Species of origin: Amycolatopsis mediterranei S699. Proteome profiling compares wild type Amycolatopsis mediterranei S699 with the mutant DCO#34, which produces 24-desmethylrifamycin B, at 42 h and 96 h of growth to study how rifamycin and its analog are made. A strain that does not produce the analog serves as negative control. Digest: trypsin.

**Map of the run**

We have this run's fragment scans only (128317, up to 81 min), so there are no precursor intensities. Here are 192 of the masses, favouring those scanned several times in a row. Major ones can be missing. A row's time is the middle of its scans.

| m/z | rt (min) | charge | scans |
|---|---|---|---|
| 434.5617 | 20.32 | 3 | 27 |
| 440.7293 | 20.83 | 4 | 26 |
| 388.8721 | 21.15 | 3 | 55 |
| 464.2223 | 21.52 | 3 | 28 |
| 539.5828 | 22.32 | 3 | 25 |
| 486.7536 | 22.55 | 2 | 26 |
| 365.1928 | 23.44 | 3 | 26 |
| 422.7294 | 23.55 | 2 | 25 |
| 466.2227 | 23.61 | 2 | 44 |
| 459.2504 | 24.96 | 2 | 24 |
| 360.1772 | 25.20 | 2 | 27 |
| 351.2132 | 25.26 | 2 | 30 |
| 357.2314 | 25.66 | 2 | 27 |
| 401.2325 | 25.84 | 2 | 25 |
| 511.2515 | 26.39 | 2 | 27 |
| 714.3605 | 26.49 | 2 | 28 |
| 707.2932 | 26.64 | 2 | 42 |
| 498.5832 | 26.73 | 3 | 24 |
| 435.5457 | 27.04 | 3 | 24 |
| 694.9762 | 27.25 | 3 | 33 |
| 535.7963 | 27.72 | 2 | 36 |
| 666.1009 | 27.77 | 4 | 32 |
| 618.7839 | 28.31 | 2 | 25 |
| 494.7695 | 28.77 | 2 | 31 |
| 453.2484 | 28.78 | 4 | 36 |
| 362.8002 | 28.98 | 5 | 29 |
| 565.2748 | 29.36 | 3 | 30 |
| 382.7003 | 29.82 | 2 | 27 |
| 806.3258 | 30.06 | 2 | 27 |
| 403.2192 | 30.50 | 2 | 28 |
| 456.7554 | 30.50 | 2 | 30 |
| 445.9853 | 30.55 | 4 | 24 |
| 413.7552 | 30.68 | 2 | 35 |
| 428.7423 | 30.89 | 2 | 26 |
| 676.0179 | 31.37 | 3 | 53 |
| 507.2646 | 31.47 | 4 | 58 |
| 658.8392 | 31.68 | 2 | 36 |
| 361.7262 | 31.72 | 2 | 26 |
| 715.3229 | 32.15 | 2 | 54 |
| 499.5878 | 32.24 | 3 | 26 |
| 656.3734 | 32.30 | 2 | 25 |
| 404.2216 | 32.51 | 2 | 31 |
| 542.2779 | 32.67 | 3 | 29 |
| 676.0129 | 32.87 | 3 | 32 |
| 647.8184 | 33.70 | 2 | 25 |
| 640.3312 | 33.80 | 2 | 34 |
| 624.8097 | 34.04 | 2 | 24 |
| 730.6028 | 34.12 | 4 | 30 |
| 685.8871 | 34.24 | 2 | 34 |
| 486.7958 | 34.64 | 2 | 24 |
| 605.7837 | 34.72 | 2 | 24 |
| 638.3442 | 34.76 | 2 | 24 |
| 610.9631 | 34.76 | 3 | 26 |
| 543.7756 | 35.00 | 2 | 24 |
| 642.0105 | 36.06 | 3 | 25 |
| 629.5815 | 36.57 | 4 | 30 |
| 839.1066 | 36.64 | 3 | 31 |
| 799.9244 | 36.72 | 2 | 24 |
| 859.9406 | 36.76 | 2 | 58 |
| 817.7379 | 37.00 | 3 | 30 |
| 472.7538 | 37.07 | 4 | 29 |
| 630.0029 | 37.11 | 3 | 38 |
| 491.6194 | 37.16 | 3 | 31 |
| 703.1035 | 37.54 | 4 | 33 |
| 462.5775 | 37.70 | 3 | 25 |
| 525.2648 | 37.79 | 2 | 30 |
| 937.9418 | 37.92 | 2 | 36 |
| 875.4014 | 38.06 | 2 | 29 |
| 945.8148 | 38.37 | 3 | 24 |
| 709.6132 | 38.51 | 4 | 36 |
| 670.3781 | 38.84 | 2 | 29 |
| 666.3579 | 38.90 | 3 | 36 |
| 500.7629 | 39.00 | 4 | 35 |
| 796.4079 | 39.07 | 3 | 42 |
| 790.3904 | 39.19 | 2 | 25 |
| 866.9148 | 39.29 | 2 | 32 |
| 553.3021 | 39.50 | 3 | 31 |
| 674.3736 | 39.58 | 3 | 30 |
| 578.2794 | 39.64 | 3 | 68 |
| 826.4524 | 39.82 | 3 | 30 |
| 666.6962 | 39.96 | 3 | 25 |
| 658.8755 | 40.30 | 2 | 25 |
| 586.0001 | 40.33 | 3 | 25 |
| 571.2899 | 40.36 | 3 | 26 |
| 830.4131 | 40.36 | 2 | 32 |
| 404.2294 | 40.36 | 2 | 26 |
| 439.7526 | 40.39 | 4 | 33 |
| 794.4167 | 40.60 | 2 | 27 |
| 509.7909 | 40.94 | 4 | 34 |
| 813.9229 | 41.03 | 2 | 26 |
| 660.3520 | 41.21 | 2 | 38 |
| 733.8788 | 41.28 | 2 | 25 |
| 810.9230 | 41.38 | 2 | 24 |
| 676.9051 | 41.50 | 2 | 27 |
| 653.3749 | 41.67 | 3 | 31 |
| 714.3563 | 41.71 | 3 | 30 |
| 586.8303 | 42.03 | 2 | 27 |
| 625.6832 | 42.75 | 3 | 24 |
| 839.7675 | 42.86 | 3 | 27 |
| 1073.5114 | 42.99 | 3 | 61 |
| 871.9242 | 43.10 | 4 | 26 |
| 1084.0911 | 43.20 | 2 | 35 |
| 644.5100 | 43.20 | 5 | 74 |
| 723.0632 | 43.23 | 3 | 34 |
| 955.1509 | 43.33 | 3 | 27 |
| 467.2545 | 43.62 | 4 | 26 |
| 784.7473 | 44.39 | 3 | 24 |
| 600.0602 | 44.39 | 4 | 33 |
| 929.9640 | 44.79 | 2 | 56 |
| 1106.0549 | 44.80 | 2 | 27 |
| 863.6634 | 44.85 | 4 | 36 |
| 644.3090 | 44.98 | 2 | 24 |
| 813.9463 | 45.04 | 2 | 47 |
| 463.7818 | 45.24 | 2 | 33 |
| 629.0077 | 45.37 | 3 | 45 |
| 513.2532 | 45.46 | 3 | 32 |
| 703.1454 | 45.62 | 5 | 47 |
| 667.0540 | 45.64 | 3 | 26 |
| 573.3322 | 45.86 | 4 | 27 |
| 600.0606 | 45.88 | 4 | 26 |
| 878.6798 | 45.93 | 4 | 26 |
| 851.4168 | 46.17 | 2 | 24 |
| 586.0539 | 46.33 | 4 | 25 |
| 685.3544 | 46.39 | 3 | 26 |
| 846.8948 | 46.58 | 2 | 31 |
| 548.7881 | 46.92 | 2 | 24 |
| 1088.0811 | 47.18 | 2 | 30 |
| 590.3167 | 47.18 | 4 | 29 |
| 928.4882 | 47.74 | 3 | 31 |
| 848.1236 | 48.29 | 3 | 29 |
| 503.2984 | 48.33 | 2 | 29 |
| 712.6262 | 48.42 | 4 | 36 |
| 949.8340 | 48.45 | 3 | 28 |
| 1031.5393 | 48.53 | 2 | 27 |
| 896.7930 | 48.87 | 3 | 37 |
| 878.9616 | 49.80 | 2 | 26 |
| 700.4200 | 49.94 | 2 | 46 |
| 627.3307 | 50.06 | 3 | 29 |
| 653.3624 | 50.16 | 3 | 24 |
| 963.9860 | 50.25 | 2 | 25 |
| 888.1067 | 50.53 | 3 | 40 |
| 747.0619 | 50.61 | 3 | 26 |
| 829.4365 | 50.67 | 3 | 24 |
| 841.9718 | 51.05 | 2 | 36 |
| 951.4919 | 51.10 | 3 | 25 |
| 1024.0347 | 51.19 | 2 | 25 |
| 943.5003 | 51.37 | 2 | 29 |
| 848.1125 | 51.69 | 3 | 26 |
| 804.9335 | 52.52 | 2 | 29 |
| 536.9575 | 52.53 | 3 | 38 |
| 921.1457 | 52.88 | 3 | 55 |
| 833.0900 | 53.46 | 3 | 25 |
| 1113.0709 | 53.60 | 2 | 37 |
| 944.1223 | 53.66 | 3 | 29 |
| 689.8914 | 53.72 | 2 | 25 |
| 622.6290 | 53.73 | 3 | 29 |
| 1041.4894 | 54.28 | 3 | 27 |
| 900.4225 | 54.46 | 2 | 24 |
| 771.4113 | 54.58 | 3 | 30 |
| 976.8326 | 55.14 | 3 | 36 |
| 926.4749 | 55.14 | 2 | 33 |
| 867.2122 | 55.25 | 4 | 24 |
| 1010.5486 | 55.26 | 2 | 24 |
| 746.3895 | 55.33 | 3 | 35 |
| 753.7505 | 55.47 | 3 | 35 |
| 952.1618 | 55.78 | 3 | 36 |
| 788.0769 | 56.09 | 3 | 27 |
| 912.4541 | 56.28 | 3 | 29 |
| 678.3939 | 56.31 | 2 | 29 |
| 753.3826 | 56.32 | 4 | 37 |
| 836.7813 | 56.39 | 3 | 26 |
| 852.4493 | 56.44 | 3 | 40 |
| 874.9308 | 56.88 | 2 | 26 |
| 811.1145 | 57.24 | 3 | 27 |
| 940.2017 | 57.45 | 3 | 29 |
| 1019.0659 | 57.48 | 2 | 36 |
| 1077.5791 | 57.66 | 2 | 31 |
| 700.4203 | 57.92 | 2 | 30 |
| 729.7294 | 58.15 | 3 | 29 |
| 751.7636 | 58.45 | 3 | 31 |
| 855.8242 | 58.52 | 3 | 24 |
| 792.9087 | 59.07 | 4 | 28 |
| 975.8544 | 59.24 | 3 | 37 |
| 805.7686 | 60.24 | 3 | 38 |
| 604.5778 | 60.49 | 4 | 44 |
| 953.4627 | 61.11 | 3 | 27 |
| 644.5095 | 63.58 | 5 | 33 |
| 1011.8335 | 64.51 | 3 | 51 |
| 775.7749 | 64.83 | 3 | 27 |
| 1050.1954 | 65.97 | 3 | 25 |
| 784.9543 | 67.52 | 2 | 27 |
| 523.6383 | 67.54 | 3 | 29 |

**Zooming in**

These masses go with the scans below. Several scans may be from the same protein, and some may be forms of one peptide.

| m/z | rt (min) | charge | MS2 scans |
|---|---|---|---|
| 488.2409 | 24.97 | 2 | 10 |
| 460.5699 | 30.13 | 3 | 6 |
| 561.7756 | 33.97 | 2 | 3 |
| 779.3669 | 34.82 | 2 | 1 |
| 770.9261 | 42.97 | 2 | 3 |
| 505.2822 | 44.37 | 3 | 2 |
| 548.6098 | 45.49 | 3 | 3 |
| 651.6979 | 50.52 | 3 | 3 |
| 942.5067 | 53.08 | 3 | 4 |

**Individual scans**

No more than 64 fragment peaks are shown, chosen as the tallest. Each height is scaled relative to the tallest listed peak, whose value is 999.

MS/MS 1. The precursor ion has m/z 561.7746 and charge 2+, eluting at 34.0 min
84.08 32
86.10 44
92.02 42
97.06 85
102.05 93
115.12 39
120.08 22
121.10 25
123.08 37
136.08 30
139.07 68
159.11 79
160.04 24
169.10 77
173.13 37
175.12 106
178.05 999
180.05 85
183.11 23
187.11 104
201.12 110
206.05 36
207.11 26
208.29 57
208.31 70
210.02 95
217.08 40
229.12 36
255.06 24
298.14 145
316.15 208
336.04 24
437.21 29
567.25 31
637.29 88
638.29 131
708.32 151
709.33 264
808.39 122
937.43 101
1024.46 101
Ion assignments:
316.15,b3
708.32,y6
298.14,b3-H2O
175.12,y1
187.11,b2
102.05,immonium E
637.29,y5
159.11,a2
169.10,b2-H2O
437.21,y3
120.08,immonium F
Putative IDs:
* VSEVAAEFDR, 99%
Protein: biotin carboxylase (RAM_21220, A0A9R0NY31)

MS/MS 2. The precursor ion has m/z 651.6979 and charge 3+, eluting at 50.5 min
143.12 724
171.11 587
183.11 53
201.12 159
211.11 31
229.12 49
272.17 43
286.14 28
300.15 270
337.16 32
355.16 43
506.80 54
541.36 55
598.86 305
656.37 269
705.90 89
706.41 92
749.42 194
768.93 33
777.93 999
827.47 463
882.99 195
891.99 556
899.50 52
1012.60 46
Ion assignments:
777.93,y15²⁺
143.12,a2
171.11,b2
891.99,y17²⁺
827.47,y16²⁺
598.86,y11²⁺
300.15,b3
656.37,y12²⁺
882.99,y17-H2O²⁺
749.42,y14²⁺
201.12,internal IS
706.41,y13²⁺ M+1
705.90,y13²⁺
541.36,y4
506.80,y9²⁺
183.11,internal IS-H2O
899.50,y8
229.12,internal VE
1012.60,y9
272.17,y2
768.93,y15-H2O²⁺
211.11,internal VE-H2O
286.14,internal EVG
Putative IDs:
* AVEVGSVDAIISAAELRPR, 99%
Protein: biotin carboxylase (RAM_21220, A0A9R0NY31)

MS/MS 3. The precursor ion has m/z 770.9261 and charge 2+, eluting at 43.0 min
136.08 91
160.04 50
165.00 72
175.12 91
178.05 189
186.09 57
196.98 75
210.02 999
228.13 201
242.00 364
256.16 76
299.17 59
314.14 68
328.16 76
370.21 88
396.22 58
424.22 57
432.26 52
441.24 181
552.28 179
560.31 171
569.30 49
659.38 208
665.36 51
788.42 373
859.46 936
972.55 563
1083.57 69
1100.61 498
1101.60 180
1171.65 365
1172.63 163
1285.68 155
Ion assignments:
859.46,y8
972.55,y9
1100.61,y10
788.42,y7
1171.65,y11
659.38,y6
228.13,internal LN
441.24,b5
552.28,b6-NH3
560.31,y5
1285.68,y12
175.12,y1
370.21,b4
256.16,b3
1083.57,y10-NH3
314.14,internal NAQ
299.17,internal ALN
186.09,internal NA
424.22,b5-NH3
432.26,y4
665.36,b7-NH3
569.30,b6
Putative IDs:
* AALNAQLAEVQSAVR, 99%
Protein: biotin carboxylase (RAM_21220, A0A9R0NY31)

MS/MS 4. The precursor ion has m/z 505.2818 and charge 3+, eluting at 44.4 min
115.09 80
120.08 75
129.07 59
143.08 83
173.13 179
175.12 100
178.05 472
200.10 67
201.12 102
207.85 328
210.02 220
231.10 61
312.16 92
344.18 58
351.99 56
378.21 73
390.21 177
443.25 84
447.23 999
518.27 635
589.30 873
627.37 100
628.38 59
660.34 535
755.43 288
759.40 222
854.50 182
Ion assignments:
447.23,y5
589.30,y7
518.27,y6
660.34,y8
755.43,b7
759.40,y9
854.50,b8
173.13,a2
390.21,y4
201.12,b2
627.37,b6
175.12,y1
312.16,b3-H2O
443.25,b4
143.08,internal AA
115.09,internal AA-CO
200.10,internal AQ
231.10,internal TE
129.07,internal AG
344.18,internal TEL
Putative IDs:
* VTELLAQVAAAGGASR, 99%
Protein: biotin carboxylase (RAM_21220, A0A9R0NY31)

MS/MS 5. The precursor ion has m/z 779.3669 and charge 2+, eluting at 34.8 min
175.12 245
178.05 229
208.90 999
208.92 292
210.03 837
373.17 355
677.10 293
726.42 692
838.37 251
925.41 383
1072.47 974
Ion assignments:
1072.47,y9
925.41,y8
373.17,b4
838.37,y7
175.12,y1
Putative IDs:
* SVGEIFSAEHNPDR, 90%
Protein: biotin carboxylase (RAM_21220, A0A9R0NY31)

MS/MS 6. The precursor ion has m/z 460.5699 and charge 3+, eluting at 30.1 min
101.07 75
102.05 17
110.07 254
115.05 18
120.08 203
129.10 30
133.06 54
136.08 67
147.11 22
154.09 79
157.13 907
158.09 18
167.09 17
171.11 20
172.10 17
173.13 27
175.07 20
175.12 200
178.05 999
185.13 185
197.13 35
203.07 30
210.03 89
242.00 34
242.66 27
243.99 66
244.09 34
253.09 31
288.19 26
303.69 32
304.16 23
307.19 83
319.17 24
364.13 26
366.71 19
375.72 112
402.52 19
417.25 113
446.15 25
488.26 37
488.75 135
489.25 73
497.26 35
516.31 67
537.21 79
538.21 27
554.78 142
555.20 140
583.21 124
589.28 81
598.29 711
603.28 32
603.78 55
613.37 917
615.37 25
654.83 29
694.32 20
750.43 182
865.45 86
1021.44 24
Ion assignments:
613.37,y5
157.13,a2
598.29,y10²⁺
110.07,immonium H
175.12,y1
185.13,b2
750.43,y6
554.78,y9²⁺
488.75,y8-NH3²⁺
417.25,y3
375.72,y6²⁺
865.45,y7
307.19,y5²⁺
589.28,y10-H2O²⁺
101.07,immonium Q
516.31,y4
488.26,y8-H2O²⁺
497.26,y8²⁺
197.13,internal PV
244.09,internal DQ
253.09,internal DH
203.07,internal SD
654.83,y11²⁺
446.15,internal SDQD
304.16,y2
175.07,internal SD-CO
366.71,y6-H2O²⁺
158.09,y1-NH3
102.05,immonium E
Putative IDs:
* ALSDQDHPVLER, 99%
Protein: biotin carboxylase (RAM_21220, A0A9R0NY31)

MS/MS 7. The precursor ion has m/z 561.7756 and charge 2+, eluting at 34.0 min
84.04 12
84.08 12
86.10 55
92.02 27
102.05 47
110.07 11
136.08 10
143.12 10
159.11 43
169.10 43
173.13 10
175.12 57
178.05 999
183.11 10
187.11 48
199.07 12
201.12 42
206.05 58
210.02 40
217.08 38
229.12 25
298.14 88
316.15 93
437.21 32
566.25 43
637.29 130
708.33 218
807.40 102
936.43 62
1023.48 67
Same precursor as scan 1 and at about the same time. Recurring here: scan 1's b2, b3, y1, y3, y5 and y6.
Ion assignments:
708.33,y6
637.29,y5
807.40,y7
316.15,b3
298.14,b3-H2O
1023.48,y9
936.43,y8
175.12,y1
187.11,b2
102.05,immonium E
169.10,b2-H2O
566.25,y4
159.11,a2
201.12,internal EV-CO
217.08,internal SE
437.21,y3
229.12,internal EV
199.07,internal SE-H2O
84.04,immonium E-H2O
Putative IDs:
* VSEVAAEFDR, 99%
Protein: biotin carboxylase (RAM_21220, A0A9R0NY31)

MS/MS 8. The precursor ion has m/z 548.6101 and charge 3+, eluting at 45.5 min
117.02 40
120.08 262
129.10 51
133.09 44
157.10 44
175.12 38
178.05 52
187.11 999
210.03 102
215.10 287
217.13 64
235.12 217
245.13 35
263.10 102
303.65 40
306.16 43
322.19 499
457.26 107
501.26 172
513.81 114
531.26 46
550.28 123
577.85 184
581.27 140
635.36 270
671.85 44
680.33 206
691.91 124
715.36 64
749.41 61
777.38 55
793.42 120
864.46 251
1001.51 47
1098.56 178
Ion assignments:
187.11,a2
322.19,y2
215.10,b2
120.08,immonium F
864.46,y8
680.33,y6
1098.56,y10
501.26,y9²⁺
581.27,y5
793.42,y7
263.10,internal DF
217.13,internal PF-CO
715.36,y13²⁺
129.10,internal VG-CO
1001.51,y9
671.85,y12²⁺
157.10,internal VG
306.16,internal PHA
175.12,y1
245.13,internal PF
Putative IDs:
* DVSPFPHAIVGSDFR, 99%
Protein: biotin carboxylase (RAM_21220, A0A9R0NY31)

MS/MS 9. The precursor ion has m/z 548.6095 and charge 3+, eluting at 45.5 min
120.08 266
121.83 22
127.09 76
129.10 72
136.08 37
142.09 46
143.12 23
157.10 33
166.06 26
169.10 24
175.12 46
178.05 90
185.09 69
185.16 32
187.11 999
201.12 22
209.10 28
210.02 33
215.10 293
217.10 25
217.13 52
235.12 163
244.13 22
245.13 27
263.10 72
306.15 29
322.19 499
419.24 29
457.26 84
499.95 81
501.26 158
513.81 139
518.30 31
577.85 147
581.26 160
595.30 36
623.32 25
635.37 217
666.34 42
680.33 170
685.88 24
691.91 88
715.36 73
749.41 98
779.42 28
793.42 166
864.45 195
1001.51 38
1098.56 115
The same precursor as scan 8 and at about the same time. The peaks in common include scan 8's y5, y6, y7, y8, y9, y9²⁺, y10 and y13²⁺.
Ion assignments:
187.11,a2
322.19,y2
215.10,b2
120.08,immonium F
864.45,y8
680.33,y6
793.42,y7
235.12,internal PH
581.26,y5
501.26,y9²⁺
1098.56,y10
715.36,y13²⁺
129.10,internal VG-CO
263.10,internal DF
185.09,internal SP
217.13,internal PF-CO
175.12,y1
1001.51,y9
595.30,b12-H2O²⁺
157.10,internal VG
518.30,internal PHAIV
419.24,internal PHAI
306.15,internal PHA
209.10,internal HA
245.13,internal PF
623.32,y11²⁺
244.13,internal VGS
Putative IDs:
* DVSPFPHAIVGSDFR, 99%
Protein: biotin carboxylase (RAM_21220, A0A9R0NY31)

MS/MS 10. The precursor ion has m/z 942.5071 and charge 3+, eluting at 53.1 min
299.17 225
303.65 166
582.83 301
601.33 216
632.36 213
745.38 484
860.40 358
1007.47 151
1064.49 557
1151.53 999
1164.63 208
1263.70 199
Ion assignments:
1151.53,y11
1064.49,y10
745.38,y7
860.40,y8
582.83,b12²⁺
299.17,b3
601.33,y5
632.36,b13²⁺
1164.63,b12
1263.70,b13
1007.47,y9
Putative IDs:
* AINAASGNRPLVVLANLSGFDGSPESLR, 90%
Protein: biotin carboxylase (RAM_21220, A0A9R0NY31)

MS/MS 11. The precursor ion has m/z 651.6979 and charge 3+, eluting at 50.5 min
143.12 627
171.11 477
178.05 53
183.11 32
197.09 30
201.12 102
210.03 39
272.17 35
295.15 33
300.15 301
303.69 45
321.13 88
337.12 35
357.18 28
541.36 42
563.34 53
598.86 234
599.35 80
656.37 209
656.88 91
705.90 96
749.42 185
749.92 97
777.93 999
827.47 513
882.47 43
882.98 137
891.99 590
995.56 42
The same precursor as scan 2 and at about the same time. Shared peaks include scan 2's y4, y11²⁺, y12²⁺, y13²⁺, y14²⁺, y15²⁺, y16²⁺ and y17²⁺.
Ion assignments:
777.93,y15²⁺
143.12,a2
891.99,y17²⁺
827.47,y16²⁺
171.11,b2
300.15,b3
598.86,y11²⁺
656.37,y12²⁺
749.42,y14²⁺
882.98,y17-H2O²⁺
201.12,internal IS
705.90,y13²⁺
563.34,y10²⁺
882.47,y8-NH3
541.36,y4
995.56,y9-NH3
272.17,y2
183.11,internal IS-H2O
Putative IDs:
* AVEVGSVDAIISAAELRPR, 99%
Protein: biotin carboxylase (RAM_21220, A0A9R0NY31)

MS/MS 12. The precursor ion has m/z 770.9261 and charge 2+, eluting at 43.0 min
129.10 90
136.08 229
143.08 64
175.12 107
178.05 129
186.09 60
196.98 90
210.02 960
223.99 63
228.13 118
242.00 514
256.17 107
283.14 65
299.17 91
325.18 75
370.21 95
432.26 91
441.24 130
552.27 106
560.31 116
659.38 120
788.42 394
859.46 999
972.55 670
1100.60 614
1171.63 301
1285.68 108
The same precursor as scan 3 and at about the same time. Shared peaks include that scan's y5, y6, y7, y8, y9, y10, y11 and y12.
Ion assignments:
859.46,y8
972.55,y9
1100.60,y10
788.42,y7
1171.63,y11
441.24,b5
659.38,y6
228.13,internal LN
560.31,y5
1285.68,y12
256.17,b3
175.12,y1
552.27,b6-NH3
370.21,b4
432.26,y4
299.17,internal ALN
143.08,b2
186.09,internal NA
Putative IDs:
* AALNAQLAEVQSAVR, 99%
Protein: biotin carboxylase (RAM_21220, A0A9R0NY31)

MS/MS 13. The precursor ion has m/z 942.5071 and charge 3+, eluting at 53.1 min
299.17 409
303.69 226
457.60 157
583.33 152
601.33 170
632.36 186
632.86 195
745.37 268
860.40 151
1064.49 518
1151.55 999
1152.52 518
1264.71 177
Same precursor as scan 10 and at about the same time. Shared peaks include that scan's b3, b13²⁺, y5, y7, y8, y10 and y11.
Ion assignments:
1151.55,y11
1064.49,y10
299.17,b3
745.37,y7
632.86,b13²⁺ M+1
632.36,b13²⁺
601.33,y5
583.33,y5-H2O
860.40,y8
Putative IDs:
* AINAASGNRPLVVLANLSGFDGSPESLR, 90%
Protein: biotin carboxylase (RAM_21220, A0A9R0NY31)

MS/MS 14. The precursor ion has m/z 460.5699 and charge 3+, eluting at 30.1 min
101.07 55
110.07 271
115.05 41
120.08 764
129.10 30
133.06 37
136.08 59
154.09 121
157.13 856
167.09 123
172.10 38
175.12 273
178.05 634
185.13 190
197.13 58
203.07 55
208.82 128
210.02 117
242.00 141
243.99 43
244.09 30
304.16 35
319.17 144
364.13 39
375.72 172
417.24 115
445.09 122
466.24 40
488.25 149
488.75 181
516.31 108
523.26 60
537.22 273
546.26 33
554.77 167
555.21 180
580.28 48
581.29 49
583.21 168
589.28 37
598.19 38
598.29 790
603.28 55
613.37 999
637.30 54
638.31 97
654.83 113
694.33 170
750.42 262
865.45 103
Same precursor as scan 6 and at about the same time. Recurring here: scan 6's y4, y5, y6, y6²⁺, y7, y9²⁺, y10²⁺ and y11²⁺.
Ion assignments:
613.37,y5
157.13,a2
598.29,y10²⁺
175.12,y1
110.07,immonium H
750.42,y6
185.13,b2
488.75,y8-NH3²⁺
375.72,y6²⁺
554.77,y9²⁺
488.25,y8-H2O²⁺
417.24,y3
654.83,y11²⁺
516.31,y4
865.45,y7
197.13,internal PV
203.07,internal SD
101.07,immonium Q
589.28,y10-H2O²⁺
304.16,y2
546.26,y9-NH3²⁺
244.09,internal DQ
Putative IDs:
* ALSDQDHPVLER, 99%
Protein: biotin carboxylase (RAM_21220, A0A9R0NY31)

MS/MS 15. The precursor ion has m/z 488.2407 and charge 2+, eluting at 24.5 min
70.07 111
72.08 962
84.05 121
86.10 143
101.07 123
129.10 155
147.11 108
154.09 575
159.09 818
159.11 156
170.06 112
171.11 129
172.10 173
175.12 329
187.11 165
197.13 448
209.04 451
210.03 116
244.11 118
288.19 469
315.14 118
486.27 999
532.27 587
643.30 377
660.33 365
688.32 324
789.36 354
Ion assignments:
486.27,y4
72.08,immonium V
789.36,y7
175.12,y1
688.32,y6
187.11,b2
159.11,a2
70.07,immonium P
Putative IDs:
* VSTSDPVDR, 98%
Protein: biotin carboxylase (RAM_21220, A0A9R0NY31)

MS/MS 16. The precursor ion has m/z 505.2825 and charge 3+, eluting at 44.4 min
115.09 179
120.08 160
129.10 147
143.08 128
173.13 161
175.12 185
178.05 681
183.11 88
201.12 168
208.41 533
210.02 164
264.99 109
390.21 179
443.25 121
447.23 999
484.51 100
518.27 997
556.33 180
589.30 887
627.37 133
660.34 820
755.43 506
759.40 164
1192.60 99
The same precursor as scan 4 and at about the same time. Shared peaks include scan 4's b7, y1, y4, y5, y6, y7, y8 and y9.
Ion assignments:
447.23,y5
518.27,y6
589.30,y7
660.34,y8
755.43,b7
175.12,y1
556.33,b5
390.21,y4
115.09,internal AA-CO
201.12,b2
759.40,y9
173.13,a2
627.37,b6
143.08,internal AA
443.25,b4
183.11,b2-H2O
Putative IDs:
* VTELLAQVAAAGGASR, 99%
Protein: biotin carboxylase (RAM_21220, A0A9R0NY31)

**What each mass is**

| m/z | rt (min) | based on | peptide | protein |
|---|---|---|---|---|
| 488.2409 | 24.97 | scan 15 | VSTSDPVDR | biotin carboxylase (A0A9R0NY31) |
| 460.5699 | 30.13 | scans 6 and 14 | ALSDQDHPVLER | biotin carboxylase (A0A9R0NY31) |
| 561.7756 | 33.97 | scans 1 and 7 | VSEVAAEFDR | biotin carboxylase (A0A9R0NY31) |
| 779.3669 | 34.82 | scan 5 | SVGEIFSAEHNPDR | biotin carboxylase (A0A9R0NY31) |
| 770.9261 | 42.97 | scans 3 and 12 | AALNAQLAEVQSAVR | biotin carboxylase (A0A9R0NY31) |
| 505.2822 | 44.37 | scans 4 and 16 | VTELLAQVAAAGGASR | biotin carboxylase (A0A9R0NY31) |
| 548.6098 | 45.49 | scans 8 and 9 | DVSPFPHAIVGSDFR | biotin carboxylase (A0A9R0NY31) |
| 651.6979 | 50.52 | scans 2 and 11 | AVEVGSVDAIISAAELRPR | biotin carboxylase (A0A9R0NY31) |
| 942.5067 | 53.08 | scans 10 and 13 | AINAASGNRPLVVLANLSGFDGSPESLR | biotin carboxylase (A0A9R0NY31) |

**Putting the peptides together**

- Scans 1, 2, 3, 4, 5, 6, 7, 8, 9, 10, 11, 12, 13, 14, 15 and 16: 9 peptides of biotin carboxylase (RAM_21220, A0A9R0NY31). These scans cover residues 1515-1552, 1564-1575, 1637-1664, 1746-1776, 1780-1789 and 1796-1814 of its 1825 residues.